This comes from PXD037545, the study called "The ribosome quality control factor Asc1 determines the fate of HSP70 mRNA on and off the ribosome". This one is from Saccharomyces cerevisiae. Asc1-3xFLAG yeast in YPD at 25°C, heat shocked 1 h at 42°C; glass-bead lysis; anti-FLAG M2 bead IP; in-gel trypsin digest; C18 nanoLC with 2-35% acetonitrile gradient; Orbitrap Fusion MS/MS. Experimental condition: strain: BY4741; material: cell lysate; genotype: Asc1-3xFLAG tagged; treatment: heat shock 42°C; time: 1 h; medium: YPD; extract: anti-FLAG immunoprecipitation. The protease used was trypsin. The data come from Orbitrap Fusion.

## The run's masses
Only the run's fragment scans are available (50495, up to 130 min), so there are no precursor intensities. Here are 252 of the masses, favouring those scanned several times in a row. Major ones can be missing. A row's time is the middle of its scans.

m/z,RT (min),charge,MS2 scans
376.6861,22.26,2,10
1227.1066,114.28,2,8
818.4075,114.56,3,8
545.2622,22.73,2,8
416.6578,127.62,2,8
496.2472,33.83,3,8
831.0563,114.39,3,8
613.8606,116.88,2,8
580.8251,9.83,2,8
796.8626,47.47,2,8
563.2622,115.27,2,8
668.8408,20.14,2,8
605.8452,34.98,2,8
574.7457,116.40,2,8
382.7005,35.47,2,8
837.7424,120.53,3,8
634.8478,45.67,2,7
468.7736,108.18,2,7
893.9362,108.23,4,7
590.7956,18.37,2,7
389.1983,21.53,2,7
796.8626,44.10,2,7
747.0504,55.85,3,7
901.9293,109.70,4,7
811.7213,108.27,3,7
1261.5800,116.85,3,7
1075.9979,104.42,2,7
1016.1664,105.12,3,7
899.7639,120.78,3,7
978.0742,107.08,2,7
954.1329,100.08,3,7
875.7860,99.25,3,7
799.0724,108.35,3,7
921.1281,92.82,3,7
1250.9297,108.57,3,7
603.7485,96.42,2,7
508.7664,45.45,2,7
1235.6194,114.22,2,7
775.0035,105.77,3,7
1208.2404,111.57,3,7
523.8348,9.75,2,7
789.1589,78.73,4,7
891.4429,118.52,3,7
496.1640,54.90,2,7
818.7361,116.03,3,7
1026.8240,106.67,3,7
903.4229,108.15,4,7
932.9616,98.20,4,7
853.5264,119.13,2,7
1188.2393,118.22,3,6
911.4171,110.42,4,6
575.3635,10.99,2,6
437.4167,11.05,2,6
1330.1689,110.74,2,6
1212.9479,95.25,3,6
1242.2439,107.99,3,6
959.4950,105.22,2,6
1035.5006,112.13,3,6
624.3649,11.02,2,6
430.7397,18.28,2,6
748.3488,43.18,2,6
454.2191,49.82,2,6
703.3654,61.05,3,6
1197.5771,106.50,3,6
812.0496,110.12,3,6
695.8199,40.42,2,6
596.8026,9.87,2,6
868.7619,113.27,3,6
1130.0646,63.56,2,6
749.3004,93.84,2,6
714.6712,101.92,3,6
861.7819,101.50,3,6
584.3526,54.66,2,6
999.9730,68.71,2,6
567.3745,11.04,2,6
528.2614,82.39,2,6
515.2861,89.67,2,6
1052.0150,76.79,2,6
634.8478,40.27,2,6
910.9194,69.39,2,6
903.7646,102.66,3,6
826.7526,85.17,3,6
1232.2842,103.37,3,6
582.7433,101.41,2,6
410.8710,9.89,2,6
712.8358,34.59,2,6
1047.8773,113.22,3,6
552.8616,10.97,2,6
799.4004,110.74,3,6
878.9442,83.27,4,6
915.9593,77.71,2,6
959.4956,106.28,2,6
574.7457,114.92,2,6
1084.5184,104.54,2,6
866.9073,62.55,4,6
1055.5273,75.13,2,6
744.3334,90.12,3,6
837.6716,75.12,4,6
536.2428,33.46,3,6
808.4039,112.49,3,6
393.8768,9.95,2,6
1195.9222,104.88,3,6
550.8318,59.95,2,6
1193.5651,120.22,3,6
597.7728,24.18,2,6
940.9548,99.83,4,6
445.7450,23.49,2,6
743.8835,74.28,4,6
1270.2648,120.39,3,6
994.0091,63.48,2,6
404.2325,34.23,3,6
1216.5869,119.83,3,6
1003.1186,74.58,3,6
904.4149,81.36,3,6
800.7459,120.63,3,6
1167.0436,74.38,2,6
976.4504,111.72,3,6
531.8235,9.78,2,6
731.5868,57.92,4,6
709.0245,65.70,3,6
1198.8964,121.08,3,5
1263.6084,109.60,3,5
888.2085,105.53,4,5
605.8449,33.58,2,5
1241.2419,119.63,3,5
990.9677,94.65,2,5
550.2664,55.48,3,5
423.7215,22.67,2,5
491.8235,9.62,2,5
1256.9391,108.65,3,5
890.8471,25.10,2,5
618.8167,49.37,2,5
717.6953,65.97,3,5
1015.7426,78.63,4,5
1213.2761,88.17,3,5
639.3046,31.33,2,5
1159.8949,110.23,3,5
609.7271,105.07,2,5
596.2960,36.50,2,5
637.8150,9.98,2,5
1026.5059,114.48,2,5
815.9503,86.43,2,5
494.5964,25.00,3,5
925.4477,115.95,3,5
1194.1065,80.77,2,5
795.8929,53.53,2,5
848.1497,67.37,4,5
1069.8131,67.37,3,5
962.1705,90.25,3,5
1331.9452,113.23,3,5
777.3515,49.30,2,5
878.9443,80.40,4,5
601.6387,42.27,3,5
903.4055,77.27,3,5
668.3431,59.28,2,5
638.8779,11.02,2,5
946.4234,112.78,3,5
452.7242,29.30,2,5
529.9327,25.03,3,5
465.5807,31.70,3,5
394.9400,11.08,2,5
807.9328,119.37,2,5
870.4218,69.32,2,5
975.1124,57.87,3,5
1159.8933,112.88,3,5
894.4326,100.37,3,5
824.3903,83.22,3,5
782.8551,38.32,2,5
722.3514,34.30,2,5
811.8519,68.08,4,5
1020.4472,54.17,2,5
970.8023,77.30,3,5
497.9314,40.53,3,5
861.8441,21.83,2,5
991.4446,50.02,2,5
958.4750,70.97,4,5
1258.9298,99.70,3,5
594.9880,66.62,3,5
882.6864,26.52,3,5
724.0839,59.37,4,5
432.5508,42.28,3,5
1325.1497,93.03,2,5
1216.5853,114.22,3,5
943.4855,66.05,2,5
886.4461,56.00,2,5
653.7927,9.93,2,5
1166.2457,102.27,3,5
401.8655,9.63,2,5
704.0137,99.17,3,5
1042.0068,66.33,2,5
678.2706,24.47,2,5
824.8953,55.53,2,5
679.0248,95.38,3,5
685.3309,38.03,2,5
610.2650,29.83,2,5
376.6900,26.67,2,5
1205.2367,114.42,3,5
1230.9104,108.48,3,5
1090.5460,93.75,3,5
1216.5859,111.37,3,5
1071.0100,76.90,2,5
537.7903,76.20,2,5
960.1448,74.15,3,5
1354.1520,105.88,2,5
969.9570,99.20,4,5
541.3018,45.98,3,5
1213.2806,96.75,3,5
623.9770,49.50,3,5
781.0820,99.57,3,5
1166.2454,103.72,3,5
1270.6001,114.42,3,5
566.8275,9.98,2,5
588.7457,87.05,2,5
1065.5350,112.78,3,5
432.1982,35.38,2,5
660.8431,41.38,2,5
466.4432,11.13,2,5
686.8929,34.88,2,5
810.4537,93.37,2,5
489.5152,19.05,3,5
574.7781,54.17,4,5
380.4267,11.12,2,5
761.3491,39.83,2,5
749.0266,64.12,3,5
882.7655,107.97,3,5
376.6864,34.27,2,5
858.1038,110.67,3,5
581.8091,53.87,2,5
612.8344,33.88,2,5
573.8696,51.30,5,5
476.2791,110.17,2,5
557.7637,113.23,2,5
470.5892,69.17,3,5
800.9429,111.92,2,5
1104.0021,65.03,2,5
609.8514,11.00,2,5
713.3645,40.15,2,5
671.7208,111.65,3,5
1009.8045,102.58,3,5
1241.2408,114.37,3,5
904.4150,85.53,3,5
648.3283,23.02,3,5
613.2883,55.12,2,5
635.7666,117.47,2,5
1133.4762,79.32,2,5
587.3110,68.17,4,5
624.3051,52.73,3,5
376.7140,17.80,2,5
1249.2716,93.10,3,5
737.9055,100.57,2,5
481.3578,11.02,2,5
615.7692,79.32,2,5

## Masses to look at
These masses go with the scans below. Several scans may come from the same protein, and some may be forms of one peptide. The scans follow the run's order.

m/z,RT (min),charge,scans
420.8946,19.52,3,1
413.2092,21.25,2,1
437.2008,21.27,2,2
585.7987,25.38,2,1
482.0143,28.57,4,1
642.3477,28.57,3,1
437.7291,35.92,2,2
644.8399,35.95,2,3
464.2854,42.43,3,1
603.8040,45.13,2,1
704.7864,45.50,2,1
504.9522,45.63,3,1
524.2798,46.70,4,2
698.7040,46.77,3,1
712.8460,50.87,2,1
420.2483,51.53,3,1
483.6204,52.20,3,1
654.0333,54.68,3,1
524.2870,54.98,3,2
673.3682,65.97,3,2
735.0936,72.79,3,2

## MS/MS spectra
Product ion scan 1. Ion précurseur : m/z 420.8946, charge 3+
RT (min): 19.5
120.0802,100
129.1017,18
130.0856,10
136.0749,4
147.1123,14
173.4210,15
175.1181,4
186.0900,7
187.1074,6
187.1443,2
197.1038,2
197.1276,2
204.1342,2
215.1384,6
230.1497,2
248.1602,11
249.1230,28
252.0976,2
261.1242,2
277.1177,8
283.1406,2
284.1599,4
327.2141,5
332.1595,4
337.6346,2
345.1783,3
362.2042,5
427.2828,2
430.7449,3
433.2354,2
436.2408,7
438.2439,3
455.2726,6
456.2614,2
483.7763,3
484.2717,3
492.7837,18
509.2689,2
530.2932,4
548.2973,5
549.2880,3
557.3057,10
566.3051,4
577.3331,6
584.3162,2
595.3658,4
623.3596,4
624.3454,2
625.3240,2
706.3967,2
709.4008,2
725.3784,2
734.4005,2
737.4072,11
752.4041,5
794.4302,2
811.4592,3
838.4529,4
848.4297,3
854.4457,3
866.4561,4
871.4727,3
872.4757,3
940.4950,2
Best match: FELGRQPANTK, 0.99
From: Small ribosomal subunit protein eS8A (RPS8A, P0CX39)
Peaks accounted for: y_1 +K (147.11) | y_2 +T (248.16) | y_3 +N (362.20) | y_4 +A (433.24) | y_5 +P (530.29) | y_8 +GRQ (871.47) | y_8++ (436.24) | y_9++ +L (492.78) | y_10++ +E (557.31) | b_2 +FE (277.12) | y_1-H2O (129.10) | y_1-NH3 (130.09) | y_2-H2O (230.15) | y_3-NH3 (345.18) | y_8-NH3 (854.45) | y_9-H2O++ (483.78) | y_9-NH3++ (484.27) | y_10-H2O++ (548.30) | a_2 (249.12) | PAN internal (283.14) | LGR internal (327.21) | LGRQ internal (455.27) | imm(F) (120.08) | y_8 isotope (872.48)

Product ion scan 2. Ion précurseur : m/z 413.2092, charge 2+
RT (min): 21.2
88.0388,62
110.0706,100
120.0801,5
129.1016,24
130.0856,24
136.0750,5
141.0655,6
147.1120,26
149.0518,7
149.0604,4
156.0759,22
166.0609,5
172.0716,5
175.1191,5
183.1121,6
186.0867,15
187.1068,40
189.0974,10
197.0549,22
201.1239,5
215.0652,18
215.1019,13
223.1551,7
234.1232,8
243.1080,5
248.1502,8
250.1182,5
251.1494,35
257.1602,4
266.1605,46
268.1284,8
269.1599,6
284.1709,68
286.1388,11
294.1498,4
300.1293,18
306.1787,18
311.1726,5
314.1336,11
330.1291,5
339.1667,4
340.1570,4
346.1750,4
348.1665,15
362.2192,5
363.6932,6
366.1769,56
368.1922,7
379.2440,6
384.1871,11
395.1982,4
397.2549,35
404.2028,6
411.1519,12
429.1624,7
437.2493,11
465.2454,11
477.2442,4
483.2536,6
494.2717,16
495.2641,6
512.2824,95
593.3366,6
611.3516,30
Best match: (+27.99)-ADVDLHK, 0.85; or another sequence or form, 0.15
From: Small ribosomal subunit protein uS13A (RPS18A, P0CX55)
Peaks accounted for: y_1 +K (147.11) | y_2 +H (284.17) | y_3 +L (397.25) | y_4 +D (512.28) | y_5 +V (611.35) | y_5++ (306.18) | y_6++ +D (363.69) | b_2 +(+27.99)-AD (215.07) | b_3 +V (314.13) | b_4 +D (429.16) | b_6++ +LH (340.16) | y_1-H2O (129.10) | y_1-NH3 (130.09) | y_2-H2O (266.16) | y_3-H2O (379.24) | y_4-H2O (494.27) | y_4-NH3 (495.26) | y_5-H2O (593.34) | b_2-H2O (197.05) | b_4-H2O (411.15) | a_3 (286.14) | p-H2O++ (404.20) | DV-CO internal (187.11) | DV internal (215.10) | LH-CO internal (223.16) | LH internal (251.15) | DVD internal (330.13) | DLH internal (366.18) | VDLH internal (465.25) | imm(D) (88.04) | imm(H) (110.07)

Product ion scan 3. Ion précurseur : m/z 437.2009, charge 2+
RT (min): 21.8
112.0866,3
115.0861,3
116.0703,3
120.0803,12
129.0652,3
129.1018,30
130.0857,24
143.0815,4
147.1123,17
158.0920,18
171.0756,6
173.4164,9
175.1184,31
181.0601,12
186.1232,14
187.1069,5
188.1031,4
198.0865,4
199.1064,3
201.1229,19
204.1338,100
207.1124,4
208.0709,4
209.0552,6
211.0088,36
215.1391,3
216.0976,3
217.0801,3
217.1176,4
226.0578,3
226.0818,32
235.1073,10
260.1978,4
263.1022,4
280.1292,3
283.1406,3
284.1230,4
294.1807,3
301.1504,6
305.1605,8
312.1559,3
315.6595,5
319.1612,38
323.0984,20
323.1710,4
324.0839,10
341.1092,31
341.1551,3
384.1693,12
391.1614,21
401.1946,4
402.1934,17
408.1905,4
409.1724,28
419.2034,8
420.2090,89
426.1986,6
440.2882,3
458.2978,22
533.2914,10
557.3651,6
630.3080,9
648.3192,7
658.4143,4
Best match: (-17.03)-QNDITDGK, 0.99
From: Small ribosomal subunit protein uS13A (RPS18A, P0CX55)
Peaks accounted for: y_1 +K (147.11) | y_2 +G (204.13) | y_3 +D (319.16) | y_4 +T (420.21) | y_5 +I (533.29) | y_6 +D (648.32) | b_2 +(-17.03)-QN (226.08) | b_3 +D (341.11) | y_1-H2O (129.10) | y_1-NH3 (130.09) | y_2-H2O (186.12) | y_2-NH3 (187.11) | y_3-H2O (301.15) | y_4-H2O (402.19) | y_6-H2O (630.31) | y_6-H2O++ (315.66) | b_2-H2O (208.07) | b_2-NH3 (209.06) | b_3-H2O (323.10) | b_3-NH3 (324.08) | a_2 (198.09) | IT internal (215.14) | TD internal (217.08)

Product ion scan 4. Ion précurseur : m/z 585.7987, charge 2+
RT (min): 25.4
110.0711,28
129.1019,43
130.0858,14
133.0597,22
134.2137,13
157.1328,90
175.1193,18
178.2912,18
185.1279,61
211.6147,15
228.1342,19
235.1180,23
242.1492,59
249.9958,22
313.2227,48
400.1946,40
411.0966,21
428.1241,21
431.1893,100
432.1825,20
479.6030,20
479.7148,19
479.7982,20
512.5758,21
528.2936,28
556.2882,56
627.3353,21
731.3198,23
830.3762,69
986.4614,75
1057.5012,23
Best match: IAGVVYHPSNN, 0.99
From: Small ribosomal subunit protein eS8A (RPS8A, P0CX39)
Peaks accounted for: y_1 +N (133.06) | y_4 +PSN (431.19) | y_6 +YH (731.32) | y_7 +V (830.38) | y_9 +GV (986.46) | y_10 +A (1057.50) | b_2 +IA (185.13) | b_3 +G (242.15) | a_2 (157.13) | AGV internal (228.13) | HP internal (235.12) | VYH internal (400.19) | imm(H) (110.07)

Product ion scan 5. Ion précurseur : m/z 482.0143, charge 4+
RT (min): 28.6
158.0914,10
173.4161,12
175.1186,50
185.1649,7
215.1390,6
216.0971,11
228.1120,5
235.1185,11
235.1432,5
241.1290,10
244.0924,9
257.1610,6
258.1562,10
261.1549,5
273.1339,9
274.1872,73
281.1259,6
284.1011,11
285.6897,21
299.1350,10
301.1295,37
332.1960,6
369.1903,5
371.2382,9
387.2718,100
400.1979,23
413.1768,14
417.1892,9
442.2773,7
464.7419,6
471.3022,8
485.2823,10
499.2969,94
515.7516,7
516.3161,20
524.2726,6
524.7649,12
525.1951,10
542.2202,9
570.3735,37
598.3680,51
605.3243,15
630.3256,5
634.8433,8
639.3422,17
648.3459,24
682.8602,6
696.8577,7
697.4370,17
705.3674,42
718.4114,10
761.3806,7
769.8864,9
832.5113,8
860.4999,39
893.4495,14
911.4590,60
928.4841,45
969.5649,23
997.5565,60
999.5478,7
Best match: TRIAGVVYHPSNNELVR, 0.99
From: Small ribosomal subunit protein eS8A (RPS8A, P0CX39)
Peaks accounted for: y_1 +R (175.12) | y_2 +V (274.19) | y_3 +L (387.27) | y_4 +E (516.32) | y_8 (928.48) | y_8++ (464.74) | b_2 +TR (258.16) | b_3 +I (371.24) | b_4 +A (442.28) | b_5 +G (499.30) | b_6 +V (598.37) | b_7 +V (697.44) | b_8 +Y (860.50) | b_9 +H (997.56) | b_12++ +PSN (648.35) | b_13++ +N (705.37) | b_14++ +E (769.89) | y_1-NH3 (158.09) | y_2-NH3 (257.16) | y_8-NH3 (911.46) | y_9-H2O++ (524.27) | y_9-NH3++ (524.76) | b_2-NH3 (241.13) | b_12-H2O++ (639.34) | b_13-NH3++ (696.86) | b_14-NH3++ (761.38) | a_5 (471.30) | a_6 (570.37) | a_9 (969.56) | NE-CO internal (216.10) | HP internal (235.12) | NE internal (244.09) | YH-CO internal (273.13) | PSN-H2O internal (281.13) | PSN internal (299.14) | YH internal (301.13) | VYH internal (400.20) | PSNN internal (413.18) | PSNNE internal (542.22)

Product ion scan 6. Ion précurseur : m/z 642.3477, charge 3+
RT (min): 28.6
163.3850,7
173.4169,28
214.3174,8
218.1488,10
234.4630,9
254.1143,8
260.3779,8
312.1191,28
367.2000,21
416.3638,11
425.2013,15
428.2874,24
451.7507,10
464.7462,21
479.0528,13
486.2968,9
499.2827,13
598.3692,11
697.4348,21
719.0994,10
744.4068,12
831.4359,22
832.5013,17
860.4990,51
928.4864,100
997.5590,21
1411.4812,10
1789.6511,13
The same neutral mass as scan 5, in a different charge state and at about the same time. Shared peaks include that scan's b_6, b_7, b_8, b_9, y_8 and y_8++.
Best match: TRIAGVVYHPSNNELVR, 0.90
From: Small ribosomal subunit protein eS8A (RPS8A, P0CX39)
Peaks accounted for: y_6 (744.41) | y_7 +S (831.44) | y_8 +P (928.49) | y_8++ (464.75) | b_6 (598.37) | b_7 +V (697.43) | b_8 +Y (860.50) | b_9 +H (997.56) | b_9++ (499.28) | a_8 (832.50)

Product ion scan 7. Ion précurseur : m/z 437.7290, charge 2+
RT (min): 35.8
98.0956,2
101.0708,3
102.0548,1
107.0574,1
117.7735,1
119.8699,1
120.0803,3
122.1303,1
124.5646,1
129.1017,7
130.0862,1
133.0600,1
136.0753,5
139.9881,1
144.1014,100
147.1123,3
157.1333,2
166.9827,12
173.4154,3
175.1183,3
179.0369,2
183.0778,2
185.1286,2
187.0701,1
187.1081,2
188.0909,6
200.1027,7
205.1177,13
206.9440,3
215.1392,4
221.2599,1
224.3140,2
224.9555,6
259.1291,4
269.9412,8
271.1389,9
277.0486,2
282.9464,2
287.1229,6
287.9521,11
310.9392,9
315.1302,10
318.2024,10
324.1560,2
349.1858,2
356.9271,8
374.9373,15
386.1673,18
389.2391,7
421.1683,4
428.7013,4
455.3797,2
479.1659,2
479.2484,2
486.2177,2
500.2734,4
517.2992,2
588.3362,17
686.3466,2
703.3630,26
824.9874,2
Best match: unknown

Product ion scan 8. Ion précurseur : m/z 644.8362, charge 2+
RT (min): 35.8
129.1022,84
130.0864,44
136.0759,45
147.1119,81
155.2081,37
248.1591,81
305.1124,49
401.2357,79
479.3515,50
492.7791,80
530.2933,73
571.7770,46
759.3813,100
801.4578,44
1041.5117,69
Best match: (+27.99)-FELGRQPANTK, 0.40; or another sequence or form, 0.60
From: Small ribosomal subunit protein eS8A (RPS8A, P0CX39), if the peptide is right
Peaks accounted for: y_1 +K (147.11) | y_2 +T (248.16) | y_5 +PAN (530.29) | y_9++ (492.78) | b_2 +(+27.99)-FE (305.11) | b_6 (759.38) | b_9 +PAN (1041.51) | b_10++ +T (571.78) | y_1-H2O (129.10) | y_1-NH3 (130.09)

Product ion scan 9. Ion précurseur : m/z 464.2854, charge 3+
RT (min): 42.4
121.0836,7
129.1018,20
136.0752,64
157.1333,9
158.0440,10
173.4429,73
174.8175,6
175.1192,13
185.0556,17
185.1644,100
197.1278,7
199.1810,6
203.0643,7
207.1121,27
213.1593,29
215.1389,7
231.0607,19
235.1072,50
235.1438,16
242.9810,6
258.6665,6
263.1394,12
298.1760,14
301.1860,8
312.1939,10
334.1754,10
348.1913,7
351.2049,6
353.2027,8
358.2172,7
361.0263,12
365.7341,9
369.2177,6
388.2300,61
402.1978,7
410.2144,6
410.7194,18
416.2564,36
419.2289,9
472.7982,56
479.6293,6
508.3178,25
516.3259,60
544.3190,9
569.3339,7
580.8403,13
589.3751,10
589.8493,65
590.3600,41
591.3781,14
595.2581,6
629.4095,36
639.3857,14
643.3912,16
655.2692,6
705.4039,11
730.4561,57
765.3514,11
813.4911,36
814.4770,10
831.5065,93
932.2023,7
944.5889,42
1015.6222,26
Best match: IVYALTTIKGVGR, 0.99
From: Small ribosomal subunit protein uS13A (RPS18A, P0CX55)
Peaks accounted for: y_1 +R (175.12) | y_4 +GVG (388.23) | y_5 +K (516.33) | y_5++ (258.67) | y_6 +I (629.41) | y_7 +T (730.46) | y_7++ (365.73) | y_8 +T (831.51) | y_8++ (416.26) | y_9 +L (944.59) | y_9++ (472.80) | y_10 +A (1015.62) | y_10++ (508.32) | y_11++ +Y (589.85) | y_12++ +V (639.39) | b_2 +IV (213.16) | y_8-H2O (813.49) | y_8-NH3 (814.48) | y_11-H2O++ (580.84) | b_3-H2O (358.22) | a_2 (185.16) | LT-H2O internal (197.13) | YA-CO internal (207.11) | LT internal (215.14) | YA internal (235.11) | VY-CO internal (235.14) | VY internal (263.14) | VYA internal (334.18) | YAL internal (348.19) | imm(Y) (136.08)

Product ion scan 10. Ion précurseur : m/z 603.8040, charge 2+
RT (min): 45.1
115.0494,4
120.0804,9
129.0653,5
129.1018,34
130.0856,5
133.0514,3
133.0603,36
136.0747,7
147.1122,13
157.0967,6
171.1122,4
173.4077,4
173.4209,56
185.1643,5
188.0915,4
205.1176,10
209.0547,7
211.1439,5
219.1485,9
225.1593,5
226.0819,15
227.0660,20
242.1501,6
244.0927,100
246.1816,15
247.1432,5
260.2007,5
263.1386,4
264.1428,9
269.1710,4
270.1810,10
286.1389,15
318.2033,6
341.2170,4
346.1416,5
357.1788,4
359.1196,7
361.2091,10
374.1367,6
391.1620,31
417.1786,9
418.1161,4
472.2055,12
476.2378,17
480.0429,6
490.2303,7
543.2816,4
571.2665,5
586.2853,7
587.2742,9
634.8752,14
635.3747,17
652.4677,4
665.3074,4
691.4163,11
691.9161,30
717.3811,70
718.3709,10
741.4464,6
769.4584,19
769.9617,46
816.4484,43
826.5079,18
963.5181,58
Best match: DQFVLQDDVK, 0.99
From: Eukaryotic translation initiation factor 3 subunit B (PRT1, P06103)
Peaks accounted for: y_1 +K (147.11) | y_2 +V (246.18) | y_3 +D (361.21) | y_4 +D (476.24) | y_6 +LQ (717.38) | y_7 +V (816.45) | y_8 +F (963.52) | b_2 +DQ (244.09) | b_3 +F (391.16) | b_4 +V (490.23) | y_1-H2O (129.10) | y_1-NH3 (130.09) | y_5-NH3 (587.27) | b_2-H2O (226.08) | b_2-NH3 (227.07) | b_3-NH3 (374.14) | b_5-NH3 (586.29) | FV-CO internal (219.15) | LQ internal (242.15) | FV internal (247.14) | VLQ internal (341.22) | LQD internal (357.18) | QDD internal (359.12) | LQDD internal (472.21) | imm(F) (120.08)

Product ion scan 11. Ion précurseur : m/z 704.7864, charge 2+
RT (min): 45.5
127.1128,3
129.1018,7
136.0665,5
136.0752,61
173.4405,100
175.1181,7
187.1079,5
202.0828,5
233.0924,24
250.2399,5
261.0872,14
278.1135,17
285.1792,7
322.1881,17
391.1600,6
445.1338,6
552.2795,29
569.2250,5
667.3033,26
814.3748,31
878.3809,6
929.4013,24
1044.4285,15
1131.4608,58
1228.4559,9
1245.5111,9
Best match: YNSDDFDTEFR, 0.99
From: Eukaryotic translation initiation factor 3 subunit B (PRT1, P06103)
Peaks accounted for: y_1 +R (175.12) | y_2 +F (322.19) | y_4 +TE (552.28) | y_5 +D (667.30) | y_6 +F (814.37) | y_7 +D (929.40) | y_8 +D (1044.43) | y_9 +S (1131.46) | y_10 +N (1245.51) | b_2 +YN (278.11) | b_2-NH3 (261.09) | NS internal (202.08) | imm(Y) (136.08)

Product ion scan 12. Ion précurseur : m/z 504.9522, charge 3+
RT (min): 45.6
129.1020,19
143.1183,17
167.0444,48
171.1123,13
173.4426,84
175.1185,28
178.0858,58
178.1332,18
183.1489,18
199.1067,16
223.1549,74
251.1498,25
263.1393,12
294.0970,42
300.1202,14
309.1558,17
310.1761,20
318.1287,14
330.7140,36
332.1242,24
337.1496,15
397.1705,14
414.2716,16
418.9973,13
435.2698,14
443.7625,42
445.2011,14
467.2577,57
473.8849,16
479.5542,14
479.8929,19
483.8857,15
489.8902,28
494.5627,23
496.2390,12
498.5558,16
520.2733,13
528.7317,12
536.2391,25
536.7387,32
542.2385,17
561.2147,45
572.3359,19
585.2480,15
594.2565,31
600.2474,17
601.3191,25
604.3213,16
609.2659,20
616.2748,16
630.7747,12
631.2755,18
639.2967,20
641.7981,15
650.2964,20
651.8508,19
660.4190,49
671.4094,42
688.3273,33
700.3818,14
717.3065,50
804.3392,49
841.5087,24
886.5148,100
Best match: LPTESVPEPKLFR, 0.99
From: Large ribosomal subunit protein eL20A (RPL20A, P0CX23)
Peaks accounted for: y_1 +R (175.12) | y_3 +LF (435.27) | y_5 +PK (660.42) | y_5++ (330.71) | y_7 +PE (886.51) | y_7++ (443.76) | y_11++ (651.85) | y_12++ +P (700.38) | y_12+++ (467.26) | a_2 (183.15)

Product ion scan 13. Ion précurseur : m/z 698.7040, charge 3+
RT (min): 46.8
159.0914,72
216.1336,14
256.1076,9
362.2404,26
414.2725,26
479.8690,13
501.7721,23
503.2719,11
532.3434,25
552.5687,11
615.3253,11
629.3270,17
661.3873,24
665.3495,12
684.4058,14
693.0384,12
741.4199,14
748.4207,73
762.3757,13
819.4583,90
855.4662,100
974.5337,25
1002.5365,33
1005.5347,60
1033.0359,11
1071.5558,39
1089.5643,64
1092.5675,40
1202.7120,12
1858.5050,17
Best match: ALRIETGNFSWASEGISKK, 0.99
From: Small ribosomal subunit protein eS8A (RPS8A, P0CX39)
Peaks accounted for: y_3 +SKK (362.24) | y_5 +GI (532.34) | y_6 +E (661.39) | y_7 +S (748.42) | y_8 +A (819.46) | y_9 +W (1005.53) | y_9++ (503.27) | y_10 +S (1092.57) | b_6 (684.41) | b_7 +G (741.42) | b_8 +N (855.47) | b_9 +F (1002.54) | b_9++ (501.77) | b_10 +S (1089.56) | b_10-H2O (1071.56) | b_11-H2O++ (629.33) | SK internal (216.13) | imm(W) (159.09)

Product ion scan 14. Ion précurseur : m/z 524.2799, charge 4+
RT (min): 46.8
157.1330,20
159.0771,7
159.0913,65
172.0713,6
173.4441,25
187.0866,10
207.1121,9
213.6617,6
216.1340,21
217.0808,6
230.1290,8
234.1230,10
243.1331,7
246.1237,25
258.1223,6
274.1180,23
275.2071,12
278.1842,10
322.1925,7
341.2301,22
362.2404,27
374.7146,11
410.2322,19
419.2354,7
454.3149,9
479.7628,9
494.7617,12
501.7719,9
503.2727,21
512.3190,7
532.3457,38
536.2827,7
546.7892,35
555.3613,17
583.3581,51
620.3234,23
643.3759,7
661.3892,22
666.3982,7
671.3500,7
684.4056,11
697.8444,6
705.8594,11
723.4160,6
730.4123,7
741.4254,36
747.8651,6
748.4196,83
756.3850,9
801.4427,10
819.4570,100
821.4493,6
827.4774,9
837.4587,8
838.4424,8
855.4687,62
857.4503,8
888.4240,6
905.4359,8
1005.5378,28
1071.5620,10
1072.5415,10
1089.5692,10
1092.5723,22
The same neutral mass as scan 13, in a different charge state and at about the same time. Recurring here: scan 13's y_3, y_5, y_6, y_7, y_8, y_9, y_9++ and y_10.
Best match: ALRIETGNFSWASEGISKK, 0.99
From: Small ribosomal subunit protein eS8A (RPS8A, P0CX39)
Peaks accounted for: y_2 +KK (275.21) | y_3 +S (362.24) | y_5 +GI (532.35) | y_6 +E (661.39) | y_7 +S (748.42) | y_7++ (374.71) | y_8 +A (819.46) | y_8++ (410.23) | y_9 +W (1005.54) | y_9++ (503.27) | y_10 +S (1092.57) | y_10++ (546.79) | y_11++ +F (620.32) | y_13++ +GN (705.86) | y_14++ +T (756.39) | b_3 +ALR (341.23) | b_4 +I (454.31) | b_5 +E (583.36) | b_6 +T (684.41) | b_7 +G (741.43) | b_8 +N (855.47) | b_9++ +F (501.77) | b_10 +S (1089.57) | y_6-H2O (643.38) | y_6-H2O++ (322.19) | y_7-H2O (730.41) | y_8-H2O (801.44) | y_9-NH3++ (494.76) | y_14-NH3++ (747.87) | b_6-H2O (666.40) | b_7-H2O (723.42) | b_8-H2O (837.46) | b_8-NH3 (838.44) | b_8-H2O++ (419.24) | b_10-H2O (1071.56) | b_10-NH3 (1072.54) | b_10-H2O++ (536.28) | a_2 (157.13) | a_5 (555.36) | a_8 (827.48) | TG internal (159.08) | GN internal (172.07) | SK internal (216.13) | SE internal (217.08) | WA-CO internal (230.13) | IE internal (243.13) | SW-CO internal (246.12) | WA internal (258.12) | SW internal (274.12) | LRIE internal (512.32) | imm(W) (159.09)

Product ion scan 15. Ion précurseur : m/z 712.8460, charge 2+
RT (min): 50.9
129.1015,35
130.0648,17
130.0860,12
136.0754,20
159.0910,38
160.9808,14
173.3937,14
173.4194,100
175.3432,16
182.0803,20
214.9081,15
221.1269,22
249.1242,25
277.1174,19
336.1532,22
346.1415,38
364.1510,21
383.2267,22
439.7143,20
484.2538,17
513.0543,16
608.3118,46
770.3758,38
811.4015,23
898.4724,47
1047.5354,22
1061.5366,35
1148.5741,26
Best match: (+27.99)-TFSYKRPSTFY, 0.85; or another sequence or form, 0.15
From: Large ribosomal subunit protein eL20A (RPL20A, P0CX23)
Peaks accounted for: y_1 +Y (182.08) | y_6 (770.38) | y_7 +K (898.47) | y_8 +Y (1061.54) | y_9 +S (1148.57) | b_2 +(+27.99)-TF (277.12) | b_3 +S (364.15) | b_6 +YKR (811.40) | b_3-H2O (346.14) | a_2 (249.12) | a_3 (336.15) | imm(Y) (136.08)

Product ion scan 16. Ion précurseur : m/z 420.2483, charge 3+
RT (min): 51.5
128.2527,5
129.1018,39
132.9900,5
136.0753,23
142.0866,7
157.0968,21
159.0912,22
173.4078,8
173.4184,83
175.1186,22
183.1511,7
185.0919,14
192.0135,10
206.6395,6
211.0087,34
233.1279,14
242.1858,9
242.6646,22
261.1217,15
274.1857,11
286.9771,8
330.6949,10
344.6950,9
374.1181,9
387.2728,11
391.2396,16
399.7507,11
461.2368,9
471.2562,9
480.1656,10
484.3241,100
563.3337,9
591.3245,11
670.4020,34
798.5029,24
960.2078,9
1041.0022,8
Best match: SPYLKWPLVR, 0.99
From: Eukaryotic translation initiation factor 3 subunit B (PRT1, P06103)
Peaks accounted for: y_1 +R (175.12) | y_2 +V (274.19) | y_3 +L (387.27) | y_4 +P (484.32) | y_4++ (242.66) | y_5 +W (670.40) | y_6 +K (798.50) | y_6++ (399.75) | b_2 +SP (185.09) | b_4 +YL (461.24) | y_6-NH3++ (391.24) | a_2 (157.10) | PY-CO internal (233.13) | LK internal (242.19) | PY internal (261.12) | YLKW internal (591.32) | imm(Y) (136.08) | imm(W) (159.09)

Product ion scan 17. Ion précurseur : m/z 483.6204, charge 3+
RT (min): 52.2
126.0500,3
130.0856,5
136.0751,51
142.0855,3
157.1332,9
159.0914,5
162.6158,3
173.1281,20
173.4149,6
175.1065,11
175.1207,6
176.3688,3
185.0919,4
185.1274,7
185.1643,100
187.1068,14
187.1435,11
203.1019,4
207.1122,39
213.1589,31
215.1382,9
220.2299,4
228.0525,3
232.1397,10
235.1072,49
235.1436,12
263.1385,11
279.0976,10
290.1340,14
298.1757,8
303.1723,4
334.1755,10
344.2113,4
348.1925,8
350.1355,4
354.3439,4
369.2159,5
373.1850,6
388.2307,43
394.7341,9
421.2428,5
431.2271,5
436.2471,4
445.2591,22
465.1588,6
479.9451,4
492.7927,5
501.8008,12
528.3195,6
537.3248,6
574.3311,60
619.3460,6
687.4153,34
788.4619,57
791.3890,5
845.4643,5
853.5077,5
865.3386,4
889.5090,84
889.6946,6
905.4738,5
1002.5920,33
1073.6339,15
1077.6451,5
Against scan 9, the neutral mass is about 58.01 Da heavier. Recurring here: scan 9's b_2, y_1 and y_4. Moved by the same mass, divided by the ion's charge: that scan's y_5 to 574.33, y_6 to 687.42, y_7 to 788.46, y_7++ to 394.73, y_8 to 889.51.
Best match: IVYALTTIK(+58.01)GVGR, 0.75; or another sequence or form, 0.25
From: Small ribosomal subunit protein uS13A (RPS18A, P0CX55), if the peptide is right
Peaks accounted for: y_1 +R (175.12) | y_2 +G (232.14) | y_4 +GV (388.23) | y_5 +K(+58.01) (574.33) | y_6 +I (687.42) | y_6++ (344.21) | y_7 +T (788.46) | y_7++ (394.73) | y_8 +T (889.51) | y_8++ (445.26) | y_9 +L (1002.59) | y_9++ (501.80) | y_10 +A (1073.63) | y_10++ (537.32) | b_2 +IV (213.16) | y_9-H2O++ (492.79) | y_10-H2O++ (528.32) | a_2 (185.16) | AL-CO internal (157.13) | TT-CO internal (175.11) | TT-H2O internal (185.09) | AL internal (185.13) | LT-CO internal (187.14) | TT internal (203.10) | YA-CO internal (207.11) | LT internal (215.14) | YA internal (235.11) | VY-CO internal (235.14) | VY internal (263.14) | VYA internal (334.18) | YAL internal (348.19) | imm(Y) (136.08)

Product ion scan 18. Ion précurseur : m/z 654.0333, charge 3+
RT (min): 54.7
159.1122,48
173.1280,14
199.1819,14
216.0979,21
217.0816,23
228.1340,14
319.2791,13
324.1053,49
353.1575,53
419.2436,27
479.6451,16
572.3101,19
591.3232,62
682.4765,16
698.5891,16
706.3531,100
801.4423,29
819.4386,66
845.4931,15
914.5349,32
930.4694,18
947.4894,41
Best match: TNTLTKAAIVQIDATPFR, 0.90
From: Small ribosomal subunit protein eS8A (RPS8A, P0CX39)
Peaks accounted for: y_3 +PFR (419.24) | y_5 +AT (591.32) | y_6 +D (706.35) | y_7 +I (819.44) | y_8 +Q (947.49) | b_2 +TN (216.10) | b_8 (801.44) | b_9 +I (914.53) | y_8-NH3 (930.47) | VQ internal (228.13)

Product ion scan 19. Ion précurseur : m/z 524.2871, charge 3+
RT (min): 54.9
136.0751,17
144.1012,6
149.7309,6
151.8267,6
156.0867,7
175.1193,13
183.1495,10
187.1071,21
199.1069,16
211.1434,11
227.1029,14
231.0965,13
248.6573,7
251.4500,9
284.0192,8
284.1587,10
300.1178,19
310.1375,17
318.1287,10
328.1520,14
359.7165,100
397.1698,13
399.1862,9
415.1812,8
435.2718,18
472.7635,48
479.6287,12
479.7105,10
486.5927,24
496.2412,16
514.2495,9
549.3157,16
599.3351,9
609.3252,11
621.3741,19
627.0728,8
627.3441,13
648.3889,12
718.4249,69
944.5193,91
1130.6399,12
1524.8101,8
Compared with scan 12, the neutral mass is about 58.00 Da heavier. The peaks in common include that scan's y_1 and y_3. Moved by the same mass, divided by the ion's charge: scan 12's y_5 to 718.42, y_5++ to 359.72, y_7 to 944.52, y_7++ to 472.76, y_12+++ to 486.59.
Best match: LPTESVPEPK(+58.01)LFR, 0.75; or another sequence or form, 0.25
From: Large ribosomal subunit protein eL20A (RPL20A, P0CX23), if the peptide is right
Peaks accounted for: y_1 +R (175.12) | y_3 +LF (435.27) | y_4 +K(+58.01) (621.37) | y_5 +P (718.42) | y_5++ (359.72) | y_7 +PE (944.52) | y_7++ (472.76) | y_12+++ (486.59) | b_2 +LP (211.14) | b_6-H2O (609.33) | a_2 (183.15) | SV internal (187.11) | PT internal (199.11) | PE internal (227.10) | TE internal (231.10) | PK(+58.01) internal (284.16) | TES-H2O internal (300.12) | PTE-H2O internal (310.14) | TES internal (318.13) | PTE internal (328.15) | PTES internal (415.18) | PTESV internal (514.25)

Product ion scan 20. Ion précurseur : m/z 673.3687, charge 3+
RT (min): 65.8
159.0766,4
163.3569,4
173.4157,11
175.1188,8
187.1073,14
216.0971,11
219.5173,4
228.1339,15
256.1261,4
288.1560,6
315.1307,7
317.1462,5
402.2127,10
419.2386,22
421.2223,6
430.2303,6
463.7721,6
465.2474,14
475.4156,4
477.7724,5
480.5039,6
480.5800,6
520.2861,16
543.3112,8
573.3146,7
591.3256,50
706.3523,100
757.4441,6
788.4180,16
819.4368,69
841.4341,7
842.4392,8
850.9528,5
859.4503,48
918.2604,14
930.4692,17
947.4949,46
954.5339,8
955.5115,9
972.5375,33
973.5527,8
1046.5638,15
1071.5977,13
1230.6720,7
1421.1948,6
Against scan 18, this peptide measures about 58.01 Da heavier. The peaks in common include that scan's b_2, y_3, y_5, y_6, y_7 and y_8. Moved by the same mass: that scan's b_8 to 859.45, b_9 to 972.54.
Best match: TNTLTK(+58.01)AAIVQIDATPFR, 0.70; or another sequence or form, 0.30
From: Small ribosomal subunit protein eS8A (RPS8A, P0CX39), if the peptide is right
Peaks accounted for: y_1 +R (175.12) | y_3 +PF (419.24) | y_4 +T (520.29) | y_5 +A (591.33) | y_6 +D (706.35) | y_7 +I (819.44) | y_8 +Q (947.49) | y_9 +V (1046.56) | b_2 +TN (216.10) | b_3 +T (317.15) | b_4 +L (430.23) | b_7 +TK(+58.01)A (788.42) | b_8 +A (859.45) | b_9 +I (972.54) | b_10 +V (1071.60) | y_3-NH3 (402.21) | y_5-H2O (573.31) | y_8-NH3 (930.47) | y_8-H2O++ (465.25) | b_8-H2O (841.43) | b_8-H2O++ (421.22) | b_9-H2O (954.53) | b_9-NH3 (955.51) | VQ internal (228.13) | TK(+58.01) internal (288.16) | b_8-H2O isotope (842.44)

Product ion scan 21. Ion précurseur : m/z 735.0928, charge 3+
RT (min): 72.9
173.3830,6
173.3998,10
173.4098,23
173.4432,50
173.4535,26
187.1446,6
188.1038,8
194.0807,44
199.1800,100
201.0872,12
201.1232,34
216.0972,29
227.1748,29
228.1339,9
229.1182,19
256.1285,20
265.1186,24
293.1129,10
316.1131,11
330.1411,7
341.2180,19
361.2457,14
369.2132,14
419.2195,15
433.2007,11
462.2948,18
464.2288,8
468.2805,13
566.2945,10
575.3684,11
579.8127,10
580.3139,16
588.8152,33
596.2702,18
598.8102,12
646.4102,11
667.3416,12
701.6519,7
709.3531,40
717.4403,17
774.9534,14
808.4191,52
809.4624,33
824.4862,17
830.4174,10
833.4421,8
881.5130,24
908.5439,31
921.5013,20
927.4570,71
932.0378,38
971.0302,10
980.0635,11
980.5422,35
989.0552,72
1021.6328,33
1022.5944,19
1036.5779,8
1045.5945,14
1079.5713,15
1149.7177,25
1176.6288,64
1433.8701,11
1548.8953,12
Best match: LLNTNVDGNIKIVYALTTIK, 0.99
From: Small ribosomal subunit protein uS13A (RPS18A, P0CX55)
Peaks accounted for: y_3 +TIK (361.25) | y_4 +T (462.29) | y_5 +L (575.37) | y_6 +A (646.41) | y_8 +VY (908.54) | y_9 +I (1021.63) | y_10 +K (1149.72) | y_13 +GNI (1433.87) | y_13++ (717.44) | y_14 +D (1548.90) | y_14++ (774.95) | y_15++ +V (824.49) | y_16++ +N (881.51) | y_17++ +T (932.04) | y_18++ +N (989.06) | y_19++ +L (1045.59) | b_2 +LL (227.17) | b_3 +N (341.22) | y_18-NH3++ (980.54) | y_19-H2O++ (1036.58) | a_2 (199.18) | NT-CO internal (188.10) | NT internal (216.10) | LN internal (228.13) | NTN internal (330.14)

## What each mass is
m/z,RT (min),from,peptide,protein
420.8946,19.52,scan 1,FELGRQPANTK,RPS8A
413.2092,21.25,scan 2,(+27.99)-ADVDLHK,RPS18A
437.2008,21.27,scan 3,(-17.03)-QNDITDGK,RPS18A
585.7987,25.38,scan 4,IAGVVYHPSNN,RPS8A
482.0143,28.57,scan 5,TRIAGVVYHPSNNELVR,RPS8A
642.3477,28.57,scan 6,TRIAGVVYHPSNNELVR,RPS8A
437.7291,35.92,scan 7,unlabelled,-
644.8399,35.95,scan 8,(+27.99)-FELGRQPANTK (only a guess),"RPS8A, if the peptide is right"
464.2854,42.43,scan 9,IVYALTTIKGVGR,RPS18A
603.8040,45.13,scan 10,DQFVLQDDVK,PRT1
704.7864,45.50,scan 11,YNSDDFDTEFR,PRT1
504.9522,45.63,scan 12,LPTESVPEPKLFR,RPL20A
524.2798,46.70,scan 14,ALRIETGNFSWASEGISKK,RPS8A
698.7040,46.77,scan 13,ALRIETGNFSWASEGISKK,RPS8A
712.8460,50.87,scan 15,(+27.99)-TFSYKRPSTFY,RPL20A
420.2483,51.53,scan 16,SPYLKWPLVR,PRT1
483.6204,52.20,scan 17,IVYALTTIK(+58.01)GVGR (uncertain),"RPS18A, if the peptide is right"
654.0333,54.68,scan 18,TNTLTKAAIVQIDATPFR,RPS8A
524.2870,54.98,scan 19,LPTESVPEPK(+58.01)LFR (uncertain),"RPL20A, if the peptide is right"
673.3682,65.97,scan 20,TNTLTK(+58.01)AAIVQIDATPFR (uncertain),"RPS8A, if the peptide is right"
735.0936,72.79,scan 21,LLNTNVDGNIKIVYALTTIK,RPS18A

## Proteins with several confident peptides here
- Scans 1, 4, 5, 6, 13, 14 and 18: 5 peptides of Small ribosomal subunit protein eS8A (RPS8A, P0CX39). These scans cover residues 27-37 and 57-110 of its 200 residues. Scans 8 and 20 may belong here too.
- Scans 2, 3, 9 and 21: 4 peptides of Small ribosomal subunit protein uS13A (RPS18A, P0CX55). These scans cover residues 17-40, 50-56 and 89-96 of its 146 residues. Scan 17 may belong here too.
- Scans 10, 11 and 16: 3 peptides of Eukaryotic translation initiation factor 3 subunit B (PRT1, P06103). These scans cover residues 166-176, 200-209 and 331-340 of its 763 residues.
- Scans 12 and 15: 2 peptides of Large ribosomal subunit protein eL20A (RPL20A, P0CX23). These scans cover residues 14-26 and 162-172 of its 172 residues. Scan 19 may belong here too.